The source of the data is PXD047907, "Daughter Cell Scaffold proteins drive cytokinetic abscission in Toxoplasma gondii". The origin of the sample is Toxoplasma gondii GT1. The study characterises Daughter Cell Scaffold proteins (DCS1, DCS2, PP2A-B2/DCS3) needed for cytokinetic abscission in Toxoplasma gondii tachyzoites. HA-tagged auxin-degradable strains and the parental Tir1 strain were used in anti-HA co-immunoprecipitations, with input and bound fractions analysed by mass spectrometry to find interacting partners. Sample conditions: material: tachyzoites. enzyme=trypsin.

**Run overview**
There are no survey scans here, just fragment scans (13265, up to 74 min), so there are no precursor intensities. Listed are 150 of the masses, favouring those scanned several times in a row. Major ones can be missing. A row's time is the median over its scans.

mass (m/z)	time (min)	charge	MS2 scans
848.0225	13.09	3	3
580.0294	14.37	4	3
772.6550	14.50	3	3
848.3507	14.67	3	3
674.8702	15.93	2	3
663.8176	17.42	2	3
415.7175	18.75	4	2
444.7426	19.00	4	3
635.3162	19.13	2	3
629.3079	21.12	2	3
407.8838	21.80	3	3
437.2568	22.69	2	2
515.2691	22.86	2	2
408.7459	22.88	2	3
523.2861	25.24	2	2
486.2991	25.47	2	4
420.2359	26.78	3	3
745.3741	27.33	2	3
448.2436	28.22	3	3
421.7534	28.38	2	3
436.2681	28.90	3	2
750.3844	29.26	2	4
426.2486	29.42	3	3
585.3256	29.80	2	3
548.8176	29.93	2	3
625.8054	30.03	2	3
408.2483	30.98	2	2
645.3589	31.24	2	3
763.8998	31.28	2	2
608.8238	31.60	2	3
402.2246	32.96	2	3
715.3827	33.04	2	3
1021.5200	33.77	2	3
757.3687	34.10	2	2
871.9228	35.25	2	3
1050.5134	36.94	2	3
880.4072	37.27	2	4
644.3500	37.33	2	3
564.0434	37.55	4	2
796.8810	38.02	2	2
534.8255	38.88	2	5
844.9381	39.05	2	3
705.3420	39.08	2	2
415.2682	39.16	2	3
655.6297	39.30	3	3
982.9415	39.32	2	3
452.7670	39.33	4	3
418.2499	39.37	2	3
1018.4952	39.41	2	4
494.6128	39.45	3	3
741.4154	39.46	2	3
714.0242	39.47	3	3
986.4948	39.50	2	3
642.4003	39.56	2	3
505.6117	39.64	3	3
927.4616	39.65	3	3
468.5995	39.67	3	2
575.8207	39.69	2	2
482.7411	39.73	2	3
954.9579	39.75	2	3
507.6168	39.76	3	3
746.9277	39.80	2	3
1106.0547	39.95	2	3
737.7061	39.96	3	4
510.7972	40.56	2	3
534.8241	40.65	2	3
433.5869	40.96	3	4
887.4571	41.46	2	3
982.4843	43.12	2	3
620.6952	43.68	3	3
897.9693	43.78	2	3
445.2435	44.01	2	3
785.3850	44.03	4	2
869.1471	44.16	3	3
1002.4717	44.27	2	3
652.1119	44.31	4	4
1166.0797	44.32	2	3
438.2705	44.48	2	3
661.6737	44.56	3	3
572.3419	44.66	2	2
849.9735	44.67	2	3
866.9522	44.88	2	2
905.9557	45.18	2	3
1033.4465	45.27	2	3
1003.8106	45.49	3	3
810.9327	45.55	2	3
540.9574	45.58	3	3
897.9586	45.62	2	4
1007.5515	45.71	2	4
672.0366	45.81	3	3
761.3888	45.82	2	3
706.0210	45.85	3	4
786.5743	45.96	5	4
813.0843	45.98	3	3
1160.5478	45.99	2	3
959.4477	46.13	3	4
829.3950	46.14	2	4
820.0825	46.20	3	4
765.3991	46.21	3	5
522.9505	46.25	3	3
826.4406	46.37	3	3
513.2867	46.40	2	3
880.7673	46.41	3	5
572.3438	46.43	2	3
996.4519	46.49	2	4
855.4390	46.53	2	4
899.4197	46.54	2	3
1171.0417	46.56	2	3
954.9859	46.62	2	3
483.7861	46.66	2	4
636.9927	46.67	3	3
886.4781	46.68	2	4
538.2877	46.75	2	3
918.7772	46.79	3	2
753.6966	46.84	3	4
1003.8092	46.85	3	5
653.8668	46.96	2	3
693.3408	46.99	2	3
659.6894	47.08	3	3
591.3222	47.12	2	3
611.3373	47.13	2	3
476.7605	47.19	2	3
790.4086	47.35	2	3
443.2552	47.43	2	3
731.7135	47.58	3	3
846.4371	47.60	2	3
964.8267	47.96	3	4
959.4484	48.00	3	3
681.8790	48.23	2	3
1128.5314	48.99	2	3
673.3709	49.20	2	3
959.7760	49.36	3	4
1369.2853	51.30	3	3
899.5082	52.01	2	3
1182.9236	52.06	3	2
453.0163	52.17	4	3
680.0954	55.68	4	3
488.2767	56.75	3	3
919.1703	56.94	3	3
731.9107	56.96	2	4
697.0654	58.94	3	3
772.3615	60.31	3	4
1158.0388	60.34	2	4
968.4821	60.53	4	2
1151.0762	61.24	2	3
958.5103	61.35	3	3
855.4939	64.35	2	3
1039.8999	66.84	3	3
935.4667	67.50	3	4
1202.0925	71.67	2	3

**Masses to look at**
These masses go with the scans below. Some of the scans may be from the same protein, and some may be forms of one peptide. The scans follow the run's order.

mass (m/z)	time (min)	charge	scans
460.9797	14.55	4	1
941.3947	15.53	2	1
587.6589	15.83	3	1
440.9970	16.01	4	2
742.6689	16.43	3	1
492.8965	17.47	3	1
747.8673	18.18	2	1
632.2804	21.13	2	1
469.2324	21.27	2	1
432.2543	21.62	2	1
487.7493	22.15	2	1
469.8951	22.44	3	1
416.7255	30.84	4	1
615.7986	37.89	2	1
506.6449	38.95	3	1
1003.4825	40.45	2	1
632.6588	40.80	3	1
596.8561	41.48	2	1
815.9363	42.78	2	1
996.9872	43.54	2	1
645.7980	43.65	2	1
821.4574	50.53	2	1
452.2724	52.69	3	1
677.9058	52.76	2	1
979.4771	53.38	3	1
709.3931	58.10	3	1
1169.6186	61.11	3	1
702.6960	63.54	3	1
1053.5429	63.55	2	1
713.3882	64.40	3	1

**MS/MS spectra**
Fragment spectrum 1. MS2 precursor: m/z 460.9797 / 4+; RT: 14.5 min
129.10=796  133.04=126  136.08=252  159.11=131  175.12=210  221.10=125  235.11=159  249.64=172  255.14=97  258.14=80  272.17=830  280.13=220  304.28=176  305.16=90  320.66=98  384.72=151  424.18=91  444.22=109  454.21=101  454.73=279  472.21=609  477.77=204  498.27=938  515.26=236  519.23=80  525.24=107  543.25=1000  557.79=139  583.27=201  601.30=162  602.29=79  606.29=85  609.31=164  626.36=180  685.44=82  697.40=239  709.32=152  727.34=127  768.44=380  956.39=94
ID: ERGEAPSC[+57.0215]SVAAKPEPR
Confidence in the match: 99%
Peak labels: y1 175.12, y2 272.17, y4 498.27, y4++ 249.64, y5 626.36, y6 697.40, y7 768.44, y7++ 384.72, y9++ 477.77, y10++ 557.79, y11++ 601.30, b4 472.21, b5 543.25, b6++ 320.66, b7 727.34, y2-NH3 255.14, b4-H2O 454.21, b5-H2O 525.24, b7-H2O 709.32, b9-H2O 956.39, a4 444.22, a5 515.26, int(SVA) 258.14, imm C(cam) 133.04

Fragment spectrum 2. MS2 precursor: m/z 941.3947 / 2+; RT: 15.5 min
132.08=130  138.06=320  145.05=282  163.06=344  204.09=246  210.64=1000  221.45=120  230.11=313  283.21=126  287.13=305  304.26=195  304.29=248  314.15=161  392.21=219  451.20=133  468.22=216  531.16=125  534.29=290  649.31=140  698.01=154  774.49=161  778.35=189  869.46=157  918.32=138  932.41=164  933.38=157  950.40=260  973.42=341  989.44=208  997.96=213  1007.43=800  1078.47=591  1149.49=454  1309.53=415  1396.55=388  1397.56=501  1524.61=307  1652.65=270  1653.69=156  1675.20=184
ID: TQGAGASC[+57.0215]AAGGDEDAASGTK
Confidence in the match: 99%
Peak labels: y4 392.21, y6 534.29, y7 649.31, y8 778.35, y10 950.40, y11 1007.43, y12 1078.47, y13 1149.49, y14 1309.53, y15 1396.55, y17 1524.61, y19 1652.65, b2 230.11, b3 287.13, y10-NH3 933.38, b6-H2O 468.22, precursor-H2O++ 932.41, y15 iso1 1397.56

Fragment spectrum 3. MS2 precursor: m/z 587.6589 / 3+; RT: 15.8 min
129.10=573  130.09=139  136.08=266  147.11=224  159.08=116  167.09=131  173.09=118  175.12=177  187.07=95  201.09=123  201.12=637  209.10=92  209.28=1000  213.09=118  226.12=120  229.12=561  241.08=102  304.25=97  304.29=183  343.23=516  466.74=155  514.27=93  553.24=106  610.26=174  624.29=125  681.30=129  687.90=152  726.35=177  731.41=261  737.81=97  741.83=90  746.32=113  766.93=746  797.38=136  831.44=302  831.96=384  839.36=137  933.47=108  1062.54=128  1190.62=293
ID: VEASAQRPDAPPAKPVK
Confidence in the match: 90%
Peak labels: y1 147.11, y3 343.23, y13++ 687.90, y14++ 731.41, y15++ 766.93, y16++ 831.44, b2 229.12, y1-H2O 129.10, y1-NH3 130.09, a2 201.12

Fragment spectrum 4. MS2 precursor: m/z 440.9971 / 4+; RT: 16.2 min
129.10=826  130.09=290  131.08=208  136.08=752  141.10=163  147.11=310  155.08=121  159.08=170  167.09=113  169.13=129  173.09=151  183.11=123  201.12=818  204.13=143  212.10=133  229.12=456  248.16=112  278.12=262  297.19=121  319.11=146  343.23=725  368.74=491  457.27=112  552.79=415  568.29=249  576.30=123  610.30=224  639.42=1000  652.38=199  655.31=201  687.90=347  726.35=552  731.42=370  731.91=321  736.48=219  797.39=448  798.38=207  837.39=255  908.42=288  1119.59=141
The same neutral mass as scan 3, at another charge and at about the same time. Shared peaks include that scan's b2, y1, y3, y13++ and y14++.
ID: VEASAQRPDAPPAKPVK
Confidence in the match: 99%
Peak labels: y1 147.11, y3 343.23, y6 639.42, y7++ 368.74, y12++ 652.38, y13++ 687.90, y14++ 731.42, b2 229.12, y1-H2O 129.10, y1-NH3 130.09, a2 201.12, int(AS-CO) 131.08, int(AS) 159.08, int(PAK) 297.19

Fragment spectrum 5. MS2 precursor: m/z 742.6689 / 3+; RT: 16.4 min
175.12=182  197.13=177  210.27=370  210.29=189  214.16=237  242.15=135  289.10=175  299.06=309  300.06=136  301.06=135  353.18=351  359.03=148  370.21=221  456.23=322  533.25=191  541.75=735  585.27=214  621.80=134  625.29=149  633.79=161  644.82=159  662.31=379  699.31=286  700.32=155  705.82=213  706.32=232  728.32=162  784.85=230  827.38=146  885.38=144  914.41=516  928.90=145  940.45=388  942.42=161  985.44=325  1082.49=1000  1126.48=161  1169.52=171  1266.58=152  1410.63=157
ID: QLQC[+57.0215]QSASGPSPASQNEGSHR
Confidence in the match: 99%
Peak labels: y1 175.12, y4 456.23, y5 585.27, y6 699.31, y7 827.38, y8 914.41, y9 985.44, y10 1082.49, y10++ 541.75, y11 1169.52, y12 1266.58, y12++ 633.79, y13++ 662.31, y14 1410.63, y14++ 705.82, y16++ 784.85, y18++ 928.90, b2 242.15, b3 370.21, y10-NH3++ 533.25, y12-NH3++ 625.29, b3-NH3 353.18, b8-H2O 885.38, b9-H2O 942.42, b11-H2O 1126.48, a2 214.16, int(QC[+57.0215]) 289.10, y14++ iso1 706.32

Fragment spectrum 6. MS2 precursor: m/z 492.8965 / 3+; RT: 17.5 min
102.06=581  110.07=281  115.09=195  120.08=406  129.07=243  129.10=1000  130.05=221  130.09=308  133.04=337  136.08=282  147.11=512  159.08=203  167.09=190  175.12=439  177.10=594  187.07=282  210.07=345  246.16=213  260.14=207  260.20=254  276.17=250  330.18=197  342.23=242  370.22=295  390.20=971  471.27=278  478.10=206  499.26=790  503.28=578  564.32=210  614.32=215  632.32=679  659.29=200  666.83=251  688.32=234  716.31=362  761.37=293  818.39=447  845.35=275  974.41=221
ID: GRGVEC[+57.0215]GEELGGEK
Confidence in the match: 99%
Peak labels: y1 147.11, y3++ 167.09, y4 390.20, y5 503.28, y6 632.32, y7 761.37, y8 818.39, b4 370.22, b5 499.26, b6 659.29, b7 716.31, b8 845.35, b9 974.41, y1-H2O 129.10, y1-NH3 130.09, y6-H2O 614.32, b4-NH3++ 177.10, a4 342.23, a5 471.27, a7 688.32, int(GE-CO) 159.08, int(GE) 187.07, imm E 102.06, imm C(cam) 133.04

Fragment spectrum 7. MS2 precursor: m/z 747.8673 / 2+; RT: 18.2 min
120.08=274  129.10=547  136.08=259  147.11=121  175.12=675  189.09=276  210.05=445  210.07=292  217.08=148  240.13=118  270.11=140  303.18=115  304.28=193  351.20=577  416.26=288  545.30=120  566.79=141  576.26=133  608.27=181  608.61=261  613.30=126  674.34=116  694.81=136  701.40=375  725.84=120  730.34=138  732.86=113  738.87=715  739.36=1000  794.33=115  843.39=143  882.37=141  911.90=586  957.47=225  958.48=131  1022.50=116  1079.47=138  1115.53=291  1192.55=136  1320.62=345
ID: FSQGTSADREIQR
Confidence in the match: 99%
Peak labels: y1 175.12, y2 303.18, y3 416.26, y4 545.30, y5 701.40, y10++ 566.79, y12++ 674.34, b6 608.27, b8 794.33, b10 1079.47, b11 1192.55, b12 1320.62, y8-NH3 957.47, y10-NH3 1115.53, precursor-H2O++ 738.87, precursor-NH3++ 739.36, int(TS) 189.09, imm F 120.08

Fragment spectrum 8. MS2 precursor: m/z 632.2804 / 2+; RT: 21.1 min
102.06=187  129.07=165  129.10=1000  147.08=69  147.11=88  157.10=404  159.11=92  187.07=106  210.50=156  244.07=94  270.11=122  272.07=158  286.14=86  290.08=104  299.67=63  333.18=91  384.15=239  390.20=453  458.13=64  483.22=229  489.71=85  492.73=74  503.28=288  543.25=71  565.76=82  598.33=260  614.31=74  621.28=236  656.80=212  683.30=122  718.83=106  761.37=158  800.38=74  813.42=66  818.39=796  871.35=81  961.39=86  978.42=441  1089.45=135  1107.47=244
Relative to scan 6, this peptide measures about 213.12 Da lighter. Shared peaks include scan 6's y1, y4, y5, y7 and y8. Moved by the same mass: scan 6's b4 to 157.10 (b2 here), b5 to 286.14 (b3 here).
ID: GVEC[+57.0215]GEELGGEK
Confidence in the match: 99%
Peak labels: y1 147.11, y3 333.18, y4 390.20, y5 503.28, y7 761.37, y8 818.39, y9 978.42, y9++ 489.71, y10 1107.47, b2 157.10, b3 286.14, y6-H2O 614.31, y8-H2O 800.38, y9-NH3 961.39, y10-H2O 1089.45, a2 129.10, int(GE) 187.07, int(EC[+57.0215]-H2O) 272.07, int(EC[+57.0215]) 290.08, imm E 102.06

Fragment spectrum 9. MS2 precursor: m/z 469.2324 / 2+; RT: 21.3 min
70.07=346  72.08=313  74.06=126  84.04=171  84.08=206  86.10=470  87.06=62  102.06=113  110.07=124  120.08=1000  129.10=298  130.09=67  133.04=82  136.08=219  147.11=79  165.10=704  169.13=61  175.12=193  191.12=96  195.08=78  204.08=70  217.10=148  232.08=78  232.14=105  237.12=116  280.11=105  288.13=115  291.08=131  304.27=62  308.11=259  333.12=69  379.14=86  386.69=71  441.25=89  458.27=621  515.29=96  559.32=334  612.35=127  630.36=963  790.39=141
ID: FC[+57.0215]ATPVSR
Confidence in the match: 99%
Peak labels: y1 175.12, y4 458.27, y5 559.32, y6 630.36, y7 790.39, b2 308.11, b3 379.14, y4-NH3 441.25, y6-H2O 612.35, y7-H2O++ 386.69, a2 280.11, int(C[+57.0215]A-CO) 204.08, int(C[+57.0215]A) 232.08, int(C[+57.0215]AT) 333.12, imm P 70.07, imm V 72.08, imm T 74.06, imm F 120.08, imm C(cam) 133.04

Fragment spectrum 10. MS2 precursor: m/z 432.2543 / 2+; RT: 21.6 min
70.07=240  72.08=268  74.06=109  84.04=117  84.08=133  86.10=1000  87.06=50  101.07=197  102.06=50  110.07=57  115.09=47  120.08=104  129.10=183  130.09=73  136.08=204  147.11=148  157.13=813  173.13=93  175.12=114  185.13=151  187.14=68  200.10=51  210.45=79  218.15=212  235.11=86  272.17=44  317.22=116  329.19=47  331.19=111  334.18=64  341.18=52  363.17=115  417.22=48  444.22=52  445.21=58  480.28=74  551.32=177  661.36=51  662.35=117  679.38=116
ID: ALQAYVAK
Confidence in the match: 99%
Peak labels: y1 147.11, y2 218.15, y3 317.22, y4 480.28, y5 551.32, y6 679.38, b2 185.13, y1-H2O 129.10, y1-NH3 130.09, y6-NH3 662.35, a2 157.13, int(QA) 200.10, int(AY) 235.11, int(AYV) 334.18, int(QAY) 363.17, imm V 72.08, imm Q-NH3 84.04, imm K-NH3 84.08, imm L/I 86.10, imm Q 101.07, imm Y 136.08

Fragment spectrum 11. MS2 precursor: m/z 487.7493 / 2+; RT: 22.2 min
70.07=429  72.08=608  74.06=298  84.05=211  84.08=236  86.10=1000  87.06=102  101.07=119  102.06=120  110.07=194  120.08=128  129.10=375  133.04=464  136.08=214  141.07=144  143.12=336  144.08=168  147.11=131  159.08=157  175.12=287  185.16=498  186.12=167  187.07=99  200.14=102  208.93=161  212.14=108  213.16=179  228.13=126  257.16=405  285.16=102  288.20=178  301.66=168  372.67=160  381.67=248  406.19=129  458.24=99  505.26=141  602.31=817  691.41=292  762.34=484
ID: LVC[+57.0215]PVC[+57.0215]AR
Confidence in the match: 99%
Peak labels: y1 175.12, y3 406.19, y4 505.26, y5 602.31, y5++ 301.66, y6 762.34, y6++ 381.67, b2 213.16, a2 185.16, imm P 70.07, imm V 72.08, imm L/I 86.10, imm C(cam) 133.04

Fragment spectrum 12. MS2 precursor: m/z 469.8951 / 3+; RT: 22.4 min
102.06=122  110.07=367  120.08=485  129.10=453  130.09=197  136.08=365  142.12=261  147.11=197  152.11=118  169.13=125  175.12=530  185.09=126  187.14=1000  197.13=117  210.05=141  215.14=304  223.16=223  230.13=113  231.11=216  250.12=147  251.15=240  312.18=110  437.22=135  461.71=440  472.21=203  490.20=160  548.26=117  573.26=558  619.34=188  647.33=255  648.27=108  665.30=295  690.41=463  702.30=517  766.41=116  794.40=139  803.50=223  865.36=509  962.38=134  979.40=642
ID: LTTLNYETC[+57.0215]HR
Confidence in the match: 99%
Peak labels: y1 175.12, y2 312.18, y3 472.21, y4 573.26, y5 702.30, y6 865.36, y7 979.40, y7++ 490.20, b2 215.14, y7-NH3 962.38, b2-H2O 197.13, a2 187.14, imm E 102.06, imm H 110.07, imm Y 136.08

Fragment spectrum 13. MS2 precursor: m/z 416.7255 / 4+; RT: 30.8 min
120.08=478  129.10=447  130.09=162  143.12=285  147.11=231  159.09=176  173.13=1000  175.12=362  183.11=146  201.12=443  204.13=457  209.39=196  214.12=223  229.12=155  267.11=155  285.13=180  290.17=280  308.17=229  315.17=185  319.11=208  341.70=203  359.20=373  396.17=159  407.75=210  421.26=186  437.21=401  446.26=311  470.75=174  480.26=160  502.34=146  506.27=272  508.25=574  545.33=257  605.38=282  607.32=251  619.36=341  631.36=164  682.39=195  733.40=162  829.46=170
ID: AVHEAVVEFHVLEGK
Confidence in the match: 99%
Peak labels: y1 147.11, y2 204.13, y4 446.26, y5 545.33, y6 682.39, y6++ 341.70, y7 829.46, b3 308.17, b4 437.21, b5 508.25, b6 607.32, y1-H2O 129.10, y1-NH3 130.09, y3-H2O 315.17, y8-H2O++ 470.75, a2 143.12, a5 480.26, int(VE-CO) 201.12, int(VE) 229.12, int(HE) 267.11, int(FH) 285.13, imm F 120.08
Probably mixed in: VNLFPSR [z=2] - y1 175.12, b2 214.12, y3 359.20, y4 506.27, y5 619.36, y6 733.40

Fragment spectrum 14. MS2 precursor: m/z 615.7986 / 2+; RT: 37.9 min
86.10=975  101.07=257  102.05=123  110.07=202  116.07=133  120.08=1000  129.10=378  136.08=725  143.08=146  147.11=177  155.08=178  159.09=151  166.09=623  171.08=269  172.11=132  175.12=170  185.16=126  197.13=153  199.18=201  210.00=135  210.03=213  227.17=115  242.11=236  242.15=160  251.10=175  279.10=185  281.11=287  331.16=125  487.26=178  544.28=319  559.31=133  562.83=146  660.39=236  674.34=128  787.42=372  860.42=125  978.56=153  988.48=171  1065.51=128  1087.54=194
ID: KLESTIDYDF
Confidence in the match: 90%
Peak labels: y1 166.09, y2 281.11, b5 559.31, b7 787.42, b9 1065.51, int(DY-CO) 251.10, int(DY) 279.10, imm L/I 86.10, imm E 102.05, imm F 120.08, imm Y 136.08

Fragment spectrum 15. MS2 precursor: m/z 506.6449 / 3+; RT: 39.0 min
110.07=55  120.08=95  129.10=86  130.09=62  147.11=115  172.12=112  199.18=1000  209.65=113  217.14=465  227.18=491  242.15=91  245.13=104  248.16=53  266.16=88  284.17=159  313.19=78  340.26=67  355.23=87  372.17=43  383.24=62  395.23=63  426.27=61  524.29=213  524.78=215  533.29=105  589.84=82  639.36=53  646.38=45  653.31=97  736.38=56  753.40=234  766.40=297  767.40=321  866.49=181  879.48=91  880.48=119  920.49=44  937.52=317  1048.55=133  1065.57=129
ID: LLLIQALNQQVHK
Confidence in the match: 99%
Peak labels: y1 147.11, y2 284.17, y3 383.24, y5 639.36, y6 753.40, y7 866.49, y8 937.52, y9 1065.57, y9++ 533.29, y10++ 589.84, y11++ 646.38, b2 227.18, b3 340.26, y1-H2O 129.10, y1-NH3 130.09, y2-H2O 266.16, y6-NH3 736.38, y8-NH3 920.49, y9-NH3 1048.55, y9-NH3++ 524.78, a2 199.18, int(IQ) 242.15, int(IQA) 313.19, int(LIQ) 355.23, int(LIQA) 426.27, imm H 110.07

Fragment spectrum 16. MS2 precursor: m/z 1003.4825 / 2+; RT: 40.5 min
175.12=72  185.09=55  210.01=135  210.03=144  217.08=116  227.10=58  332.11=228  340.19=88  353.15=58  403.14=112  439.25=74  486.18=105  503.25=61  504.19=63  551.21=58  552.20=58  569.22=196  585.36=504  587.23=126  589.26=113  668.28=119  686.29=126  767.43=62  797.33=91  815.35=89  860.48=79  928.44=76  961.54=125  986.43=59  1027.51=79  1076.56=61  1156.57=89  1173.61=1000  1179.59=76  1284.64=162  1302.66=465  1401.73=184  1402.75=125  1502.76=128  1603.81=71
ID: SEDATTVEPSEFQPELVK
Confidence in the match: 99%
Peak labels: y5 585.36, y7 860.48, y9 1076.56, y10 1173.61, y11 1302.66, y12 1401.73, y13 1502.76, y14 1603.81, b2 217.08, b3 332.11, b4 403.14, b5 504.19, y10-NH3 1156.57, y11-H2O 1284.64, b5-H2O 486.18, b6-H2O 587.23, b7-H2O 686.29, b8-H2O 815.35, int(PS) 185.09, int(EP) 227.10, int(PEL) 340.19, int(PELV) 439.25, int(PSEFQ) 589.26

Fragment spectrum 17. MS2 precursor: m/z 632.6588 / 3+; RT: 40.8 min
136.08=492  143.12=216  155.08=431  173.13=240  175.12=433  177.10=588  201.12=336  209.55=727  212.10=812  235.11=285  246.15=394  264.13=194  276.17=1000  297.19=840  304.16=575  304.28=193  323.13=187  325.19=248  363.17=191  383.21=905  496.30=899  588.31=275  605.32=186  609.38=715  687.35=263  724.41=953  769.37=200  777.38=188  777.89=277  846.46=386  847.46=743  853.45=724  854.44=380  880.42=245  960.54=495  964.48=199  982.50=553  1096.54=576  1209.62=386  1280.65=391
ID: GPGLQYALNEEDILHAR
Confidence in the match: 99%
Peak labels: y1 175.12, y2 246.15, y3 383.21, y4 496.30, y5 609.38, y6 724.41, y7 853.45, y8 982.50, y9 1096.54, y10 1209.62, y10++ 605.32, y11 1280.65, b2 155.08, b3 212.10, b4 325.19, b7 687.35, y8-H2O 964.48, y13-H2O++ 777.38, y13-NH3++ 777.89, a4 297.19, int(YA) 235.11, int(QYA) 363.17, imm Y 136.08

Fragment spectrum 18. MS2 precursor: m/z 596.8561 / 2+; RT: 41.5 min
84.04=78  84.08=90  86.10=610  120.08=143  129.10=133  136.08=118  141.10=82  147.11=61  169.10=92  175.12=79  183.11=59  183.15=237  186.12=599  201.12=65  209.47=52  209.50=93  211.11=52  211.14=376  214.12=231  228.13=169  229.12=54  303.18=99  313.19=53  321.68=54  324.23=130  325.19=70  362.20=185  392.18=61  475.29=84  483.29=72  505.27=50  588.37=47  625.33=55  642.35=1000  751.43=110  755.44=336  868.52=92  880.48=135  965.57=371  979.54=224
ID: INPLLPLEQR
Confidence in the match: 99%
Peak labels: y1 175.12, y2 303.18, y5 642.35, y5++ 321.68, y6 755.44, y7 868.52, y8 965.57, y8++ 483.29, b2 228.13, b3 325.19, y5-NH3 625.33, b2-NH3 211.11, int(PL-CO) 183.15, int(PL) 211.14, int(PLL) 324.23, imm E-H2O 84.04, imm L/I 86.10
Probably mixed in: NVVEYLISQK [z=2] - y1 147.11, b2 214.12, b3 313.19, y3 362.20, y4 475.29, y5 588.37, y6 751.43, y7 880.48, y8 979.54

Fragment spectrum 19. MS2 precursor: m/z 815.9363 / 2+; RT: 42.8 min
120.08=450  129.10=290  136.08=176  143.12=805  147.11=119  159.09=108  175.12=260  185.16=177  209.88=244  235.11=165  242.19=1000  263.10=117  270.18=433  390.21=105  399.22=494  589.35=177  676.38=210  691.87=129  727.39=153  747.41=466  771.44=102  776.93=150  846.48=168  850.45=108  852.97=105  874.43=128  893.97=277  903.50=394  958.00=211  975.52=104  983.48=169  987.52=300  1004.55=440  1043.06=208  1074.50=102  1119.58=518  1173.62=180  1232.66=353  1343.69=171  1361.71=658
ID: LAMAASVLQQIDSGAR
Confidence in the match: 90%
Peak labels: y1 175.12, y4 390.21, y8 874.43, y9 987.52, y11 1173.62

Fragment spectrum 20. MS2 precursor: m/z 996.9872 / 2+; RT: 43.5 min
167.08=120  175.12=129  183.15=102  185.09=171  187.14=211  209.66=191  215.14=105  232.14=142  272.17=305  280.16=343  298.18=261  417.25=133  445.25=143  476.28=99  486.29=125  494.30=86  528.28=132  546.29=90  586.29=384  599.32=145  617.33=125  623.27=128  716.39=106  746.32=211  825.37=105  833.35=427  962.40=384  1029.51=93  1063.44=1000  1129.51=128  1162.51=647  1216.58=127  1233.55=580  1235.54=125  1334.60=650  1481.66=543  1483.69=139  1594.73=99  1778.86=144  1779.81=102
ID: TLPSLFTAVTESC[+57.0215]PQEGR
Confidence in the match: 99%
Peak labels: y1 175.12, y2 232.14, y5 586.29, y6 746.32, y7 833.35, y8 962.40, y9 1063.44, y10 1162.51, y11 1233.55, y12 1334.60, y13 1481.66, b2 215.14, b5-H2O 494.30, a2 187.14, int(PS-H2O) 167.08, int(PS) 185.09, int(LPS-H2O) 280.16, int(LPS) 298.18, int(PSLFT) 546.29, int(PSLFTA) 617.33

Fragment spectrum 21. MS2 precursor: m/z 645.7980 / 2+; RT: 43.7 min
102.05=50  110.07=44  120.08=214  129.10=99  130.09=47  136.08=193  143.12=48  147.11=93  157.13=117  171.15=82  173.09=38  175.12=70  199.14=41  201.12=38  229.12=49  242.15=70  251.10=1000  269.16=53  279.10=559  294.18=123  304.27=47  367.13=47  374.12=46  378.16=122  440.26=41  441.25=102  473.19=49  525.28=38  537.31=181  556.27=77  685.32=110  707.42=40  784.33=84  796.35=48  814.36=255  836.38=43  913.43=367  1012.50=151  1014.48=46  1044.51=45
ID: DYVVEEDFFK
Confidence in the match: 99%
Peak labels: y1 147.11, y2 294.18, y3 441.25, y4 556.27, y5 685.32, y6 814.36, y7 913.43, y8 1012.50, b2 279.10, b3 378.16, y1-H2O 129.10, y1-NH3 130.09, y6-H2O 796.35, a2 251.10, int(VV-CO) 171.15, int(VV) 199.14, int(VE-CO) 201.12, int(VE) 229.12, int(EED) 374.12, int(VEED) 473.19, imm E 102.05, imm F 120.08, imm Y 136.08

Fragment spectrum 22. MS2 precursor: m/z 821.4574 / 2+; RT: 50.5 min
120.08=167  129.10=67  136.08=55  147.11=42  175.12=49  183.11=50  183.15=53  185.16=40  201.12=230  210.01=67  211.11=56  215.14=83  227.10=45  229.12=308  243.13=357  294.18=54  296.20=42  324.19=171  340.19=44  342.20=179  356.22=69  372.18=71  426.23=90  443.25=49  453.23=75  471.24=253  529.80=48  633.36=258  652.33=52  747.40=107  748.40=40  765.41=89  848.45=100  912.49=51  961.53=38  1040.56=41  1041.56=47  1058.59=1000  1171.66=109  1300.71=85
ID: EVIELPLTNPELFK
Confidence in the match: 99%
Peak labels: y1 147.11, y2 294.18, y5 633.36, y6 747.40, y7 848.45, y8 961.53, y9 1058.59, y9++ 529.80, y10 1171.66, y11 1300.71, b2 229.12, b3 342.20, b4 471.24, y1-H2O 129.10, y9-NH3 1041.56, b2-H2O 211.11, b3-H2O 324.19, b4-H2O 453.23, a2 201.12, a4 443.25, int(LT) 215.14, int(PE) 227.10, int(IE) 243.13, int(ELP) 340.19, int(IEL) 356.22, int(PLTN) 426.23, int(PLTNPE) 652.33, imm F 120.08

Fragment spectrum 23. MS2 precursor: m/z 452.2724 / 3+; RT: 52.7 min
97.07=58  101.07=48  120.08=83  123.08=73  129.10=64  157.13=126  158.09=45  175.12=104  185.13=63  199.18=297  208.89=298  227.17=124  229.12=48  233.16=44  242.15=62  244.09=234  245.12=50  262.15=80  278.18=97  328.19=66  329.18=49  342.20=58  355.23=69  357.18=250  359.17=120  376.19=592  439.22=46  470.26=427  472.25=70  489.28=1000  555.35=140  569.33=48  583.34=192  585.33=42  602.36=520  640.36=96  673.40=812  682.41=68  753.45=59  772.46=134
ID: LIQDIVALLNSR
Confidence in the match: 99%
Peak labels: y1 175.12, y2 262.15, y3 376.19, y4 489.28, y5 602.36, y6 673.40, y7 772.46, b2 227.17, b3 355.23, b4 470.26, b5 583.34, b6 682.41, b7 753.45, y1-NH3 158.09, y2-NH3 245.12, y3-NH3 359.17, y4-NH3 472.25, y5-NH3 585.33, a2 199.18, a5 555.35, int(AL-CO) 157.13, int(AL) 185.13, int(DI) 229.12, int(IQ) 242.15, int(QD) 244.09, int(DIV) 328.19, int(IQD) 357.18, imm Q 101.07

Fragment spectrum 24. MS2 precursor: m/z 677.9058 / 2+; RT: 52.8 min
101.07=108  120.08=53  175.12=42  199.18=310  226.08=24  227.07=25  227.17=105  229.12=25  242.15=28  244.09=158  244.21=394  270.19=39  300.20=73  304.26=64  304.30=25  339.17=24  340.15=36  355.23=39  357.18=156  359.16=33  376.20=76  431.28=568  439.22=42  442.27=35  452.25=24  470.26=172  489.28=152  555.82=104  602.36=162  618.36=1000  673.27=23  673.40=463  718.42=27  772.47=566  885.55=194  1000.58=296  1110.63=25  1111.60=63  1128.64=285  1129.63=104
Same neutral mass as scan 23, at another charge and at about the same time. Shared peaks include that scan's b3, b4, y1, y3, y4, y5, y6 and y7.
ID: LIQDIVALLNSR
Confidence in the match: 99%
Peak labels: y1 175.12, y3 376.20, y4 489.28, y5 602.36, y6 673.40, y7 772.47, y8 885.55, y9 1000.58, y10 1128.64, b2 227.17, b3 355.23, b4 470.26, y3-NH3 359.16, y10-H2O 1110.63, y10-NH3 1111.60, y10-H2O++ 555.82, b4-H2O 452.25, a2 199.18, int(DI) 229.12, int(IQ) 242.15, int(QD) 244.09, int(IQD) 357.18, imm Q 101.07

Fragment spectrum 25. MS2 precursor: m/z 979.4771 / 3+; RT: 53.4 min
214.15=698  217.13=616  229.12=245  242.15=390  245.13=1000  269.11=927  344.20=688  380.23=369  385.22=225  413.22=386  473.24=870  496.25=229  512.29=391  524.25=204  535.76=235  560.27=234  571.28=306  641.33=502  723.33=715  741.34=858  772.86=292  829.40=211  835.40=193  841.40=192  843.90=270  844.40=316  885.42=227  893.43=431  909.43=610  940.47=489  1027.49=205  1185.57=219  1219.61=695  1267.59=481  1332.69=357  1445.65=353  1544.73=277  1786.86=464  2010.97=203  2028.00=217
ID: QIPGPKPGC[+57.0215]FVSGTMEVLEPAPFVESY
Confidence in the match: 60%
Peak labels: y2 269.11, y6 741.34, y8 909.43, b2 242.15, b16++ 843.90, b17++ 893.43, b19 2028.00, y6-H2O 723.33, b16-NH3++ 835.40, b19-NH3 2010.97, a2 214.15, int(PFV) 344.20, int(PGPK) 380.23, int(PAPF) 413.22, int(MEVL) 473.24, int(PAPFV) 512.29, int(PFVES) 560.27, int(PAPFVE) 641.33, b16++ iso1 844.40

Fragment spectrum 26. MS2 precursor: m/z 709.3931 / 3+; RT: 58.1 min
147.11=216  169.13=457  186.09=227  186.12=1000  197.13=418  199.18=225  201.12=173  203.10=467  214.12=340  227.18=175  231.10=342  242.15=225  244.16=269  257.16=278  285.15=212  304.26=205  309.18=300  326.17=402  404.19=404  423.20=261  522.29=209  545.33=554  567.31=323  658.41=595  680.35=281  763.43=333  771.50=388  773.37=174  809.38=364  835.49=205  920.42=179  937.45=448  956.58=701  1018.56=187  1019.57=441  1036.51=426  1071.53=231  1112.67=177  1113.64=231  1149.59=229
ID: TEDDLKALQGVGQLIGEVLK
Confidence in the match: 90%
Peak labels: y1 147.11, y5 545.33, y6 658.41, y7 771.50, y9 956.58, y11 1112.67, b2 231.10, b7 773.37, b10 1071.53, a2 203.10, int(GVG) 214.12, int(QGV) 285.15

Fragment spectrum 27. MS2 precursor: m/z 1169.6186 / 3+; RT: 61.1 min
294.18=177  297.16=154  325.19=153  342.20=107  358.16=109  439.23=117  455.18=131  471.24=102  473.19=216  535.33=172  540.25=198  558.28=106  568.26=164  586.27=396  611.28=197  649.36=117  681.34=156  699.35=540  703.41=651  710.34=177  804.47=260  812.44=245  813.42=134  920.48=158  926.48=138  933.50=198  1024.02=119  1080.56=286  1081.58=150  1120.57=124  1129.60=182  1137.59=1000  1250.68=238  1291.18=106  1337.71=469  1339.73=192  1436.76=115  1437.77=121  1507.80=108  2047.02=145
ID: EVEDILINPNLPLPANQEAVSLGFETPAQIFK
Confidence in the match: 99%
Peak labels: y2 294.18, y4 535.33, y6 703.41, y7 804.47, y8 933.50, y9 1080.56, y12 1337.71, y13 1436.76, y14 1507.80, y19 2047.02, y19++ 1024.02, y24++ 1291.18, b3 358.16, b4 473.19, b5 586.27, b6 699.35, b7 812.44, b8 926.48, b10 1137.59, b11 1250.68, b4-H2O 455.18, b5-H2O 568.26, b6-H2O 681.34, b10-NH3 1120.57, a5 558.28, int(PAQ) 297.16, int(INP) 325.19, int(DIL) 342.20, int(INPN) 439.23, int(EDIL) 471.24, int(PANQEA) 611.28, y13 iso1 1437.77

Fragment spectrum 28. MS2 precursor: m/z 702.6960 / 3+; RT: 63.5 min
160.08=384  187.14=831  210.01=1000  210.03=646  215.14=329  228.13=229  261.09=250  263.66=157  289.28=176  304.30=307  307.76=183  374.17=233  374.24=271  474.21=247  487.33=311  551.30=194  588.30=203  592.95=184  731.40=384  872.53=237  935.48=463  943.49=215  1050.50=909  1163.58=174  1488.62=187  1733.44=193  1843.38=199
ID: TLMELLNQLDGFDELGAVK
Confidence in the match: 90%
Peak labels: y4 374.24, y5 487.33, y7 731.40, y9 935.48, y10 1050.50, y11 1163.58, b2 215.14, b5 588.30, b8 943.49, a2 187.14, int(LN) 228.13, int(ME) 261.09, int(LME) 374.17

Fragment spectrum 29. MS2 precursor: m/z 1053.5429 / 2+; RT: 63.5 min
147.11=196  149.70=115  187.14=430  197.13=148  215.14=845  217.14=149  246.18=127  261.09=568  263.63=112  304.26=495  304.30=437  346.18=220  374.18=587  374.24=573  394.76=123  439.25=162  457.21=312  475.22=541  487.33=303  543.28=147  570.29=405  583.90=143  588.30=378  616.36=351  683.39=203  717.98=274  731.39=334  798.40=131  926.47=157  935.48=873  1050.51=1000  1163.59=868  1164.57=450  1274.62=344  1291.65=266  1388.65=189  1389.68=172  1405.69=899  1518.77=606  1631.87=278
Same neutral mass as scan 28, in a different charge state and at about the same time. The peaks in common include that scan's b2, b5, y4, y5, y7, y9, y10 and y11.
ID: TLMELLNQLDGFDELGAVK
Confidence in the match: 99%
Peak labels: y1 147.11, y2 246.18, y4 374.24, y5 487.33, y6 616.36, y7 731.39, y9 935.48, y10 1050.51, y11 1163.59, y12 1291.65, y13 1405.69, y14 1518.77, y15 1631.87, b2 215.14, b3 346.18, b4 475.22, b5 588.30, y12-NH3 1274.62, y13-NH3 1388.65, b2-H2O 197.13, b4-H2O 457.21, b5-H2O 570.29, b6-H2O 683.39, b7-NH3 798.40, b8-NH3 926.47, a2 187.14, int(ME) 261.09

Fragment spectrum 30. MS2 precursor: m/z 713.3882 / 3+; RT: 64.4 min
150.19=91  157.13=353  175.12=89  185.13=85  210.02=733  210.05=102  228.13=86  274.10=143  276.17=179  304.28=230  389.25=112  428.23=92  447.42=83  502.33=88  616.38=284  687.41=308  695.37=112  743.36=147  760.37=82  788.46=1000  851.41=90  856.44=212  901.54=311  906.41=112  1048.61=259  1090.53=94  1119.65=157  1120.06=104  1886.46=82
ID: AISGEVEGIYAFLTANLLTR
Confidence in the match: 99%
Peak labels: y1 175.12, y2 276.17, y3 389.25, y4 502.33, y5 616.38, y6 687.41, y7 788.46, y8 901.54, y9 1048.61, y10 1119.65, b2 185.13, b8 743.36, b9 856.44, b11 1090.53, a2 157.13, int(NL) 228.13, int(SGE) 274.10

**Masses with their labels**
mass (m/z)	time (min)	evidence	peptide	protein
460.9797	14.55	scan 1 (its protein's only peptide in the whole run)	ERGEAPSC[+57.0215]SVAAKPEPR	Peptidyl-prolyl cis-trans isomerase (S7UXC3) (rests on one peptide)
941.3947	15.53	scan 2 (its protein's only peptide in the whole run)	TQGAGASC[+57.0215]AAGGDEDAASGTK	RNA polymerase I specific transcription initiation factor RRN3 (S7VZY1) (rests on one peptide)
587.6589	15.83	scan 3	VEASAQRPDAPPAKPVK	GDA1/CD39 (Nucleoside phosphatase) family protein (S7V0B7)
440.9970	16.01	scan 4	VEASAQRPDAPPAKPVK	GDA1/CD39 (Nucleoside phosphatase) family protein (S7V0B7)
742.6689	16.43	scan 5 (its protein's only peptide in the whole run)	QLQC[+57.0215]QSASGPSPASQNEGSHR	Uncharacterized protein (S7V2F7) (rests on one peptide)
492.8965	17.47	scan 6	GRGVEC[+57.0215]GEELGGEK	FFD and TFG box motifs protein (A0A125YUH5)
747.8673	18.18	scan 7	FSQGTSADREIQR	26S proteasome regulatory subunit (A0A125YUA9)
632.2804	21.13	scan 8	GVEC[+57.0215]GEELGGEK	FFD and TFG box motifs protein (A0A125YUH5)
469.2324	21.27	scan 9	FC[+57.0215]ATPVSR	GDA1/CD39 (Nucleoside phosphatase) family protein (S7V0B7)
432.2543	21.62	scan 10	ALQAYVAK	26S proteasome regulatory subunit (A0A125YUA9)
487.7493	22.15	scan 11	LVC[+57.0215]PVC[+57.0215]AR	Trm112p family domain-containing protein (S7V4A6)
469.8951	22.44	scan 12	LTTLNYETC[+57.0215]HR	GDA1/CD39 (Nucleoside phosphatase) family protein (S7V0B7)
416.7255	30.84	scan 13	AVHEAVVEFHVLEGK	Trm112p family domain-containing protein (S7V4A6)
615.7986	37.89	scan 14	KLESTIDYDF	26S proteasome regulatory subunit (A0A125YUA9)
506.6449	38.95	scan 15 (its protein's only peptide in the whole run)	LLLIQALNQQVHK	Mitochondrial import inner membrane translocase subunit (A0A125YRF2) (rests on one peptide)
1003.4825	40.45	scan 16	SEDATTVEPSEFQPELVK	Trm112p family domain-containing protein (S7V4A6)
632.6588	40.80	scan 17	GPGLQYALNEEDILHAR	FFD and TFG box motifs protein (A0A125YUH5)
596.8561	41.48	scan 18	INPLLPLEQR	GDA1/CD39 (Nucleoside phosphatase) family protein (S7V0B7)
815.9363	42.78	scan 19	LAMAASVLQQIDSGAR	GDA1/CD39 (Nucleoside phosphatase) family protein (S7V0B7)
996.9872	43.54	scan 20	TLPSLFTAVTESC[+57.0215]PQEGR	GDA1/CD39 (Nucleoside phosphatase) family protein (S7V0B7)
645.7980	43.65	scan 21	DYVVEEDFFK	26S proteasome regulatory subunit (A0A125YUA9)
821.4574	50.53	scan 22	EVIELPLTNPELFK	26S proteasome regulatory subunit (A0A125YUA9)
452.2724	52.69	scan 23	LIQDIVALLNSR	GDA1/CD39 (Nucleoside phosphatase) family protein (S7V0B7)
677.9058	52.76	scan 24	LIQDIVALLNSR	GDA1/CD39 (Nucleoside phosphatase) family protein (S7V0B7)
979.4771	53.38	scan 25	QIPGPKPGC[+57.0215]FVSGTMEVLEPAPFVESY (uncertain)	Ribosomal protein RPL21 (S7WHD1), if the peptide is right
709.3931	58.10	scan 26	TEDDLKALQGVGQLIGEVLK	26S proteasome regulatory subunit (A0A125YUA9)
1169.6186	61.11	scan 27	EVEDILINPNLPLPANQEAVSLGFETPAQIFK	GDA1/CD39 (Nucleoside phosphatase) family protein (S7V0B7)
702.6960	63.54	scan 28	TLMELLNQLDGFDELGAVK	26S proteasome regulatory subunit (A0A125YUA9)
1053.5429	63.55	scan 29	TLMELLNQLDGFDELGAVK	26S proteasome regulatory subunit (A0A125YUA9)
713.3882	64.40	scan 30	AISGEVEGIYAFLTANLLTR	GDA1/CD39 (Nucleoside phosphatase) family protein (S7V0B7)

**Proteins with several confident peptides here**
- Scans 3, 4, 9, 12, 18, 19, 20, 23, 24, 27 and 30: 9 peptides of GDA1/CD39 (Nucleoside phosphatase) family protein (TGGT1_277720, S7V0B7). These scans cover residues 261-278, 341-352, 415-434, 604-613, 634-665, 712-719 and 729-772 of its 857 residues.
- Scans 6, 8 and 17: 3 peptides of FFD and TFG box motifs protein (TGGT1_269650, A0A125YUH5). These scans cover residues 262-278 and 394-407 of its 492 residues.
- Scans 7, 10, 14, 21, 22, 26, 28 and 29: 7 peptides of 26S proteasome regulatory subunit (TGGT1_228210, A0A125YUA9). These scans cover residues 18-25, 53-72, 157-170, 253-284, 370-379 and 389-398 of its 398 residues.
- Scans 11, 13 and 16: 3 peptides of Trm112p family domain-containing protein (TGGT1_270540, S7V4A6). These scans cover residues 30-47 and 86-108 of its 126 residues.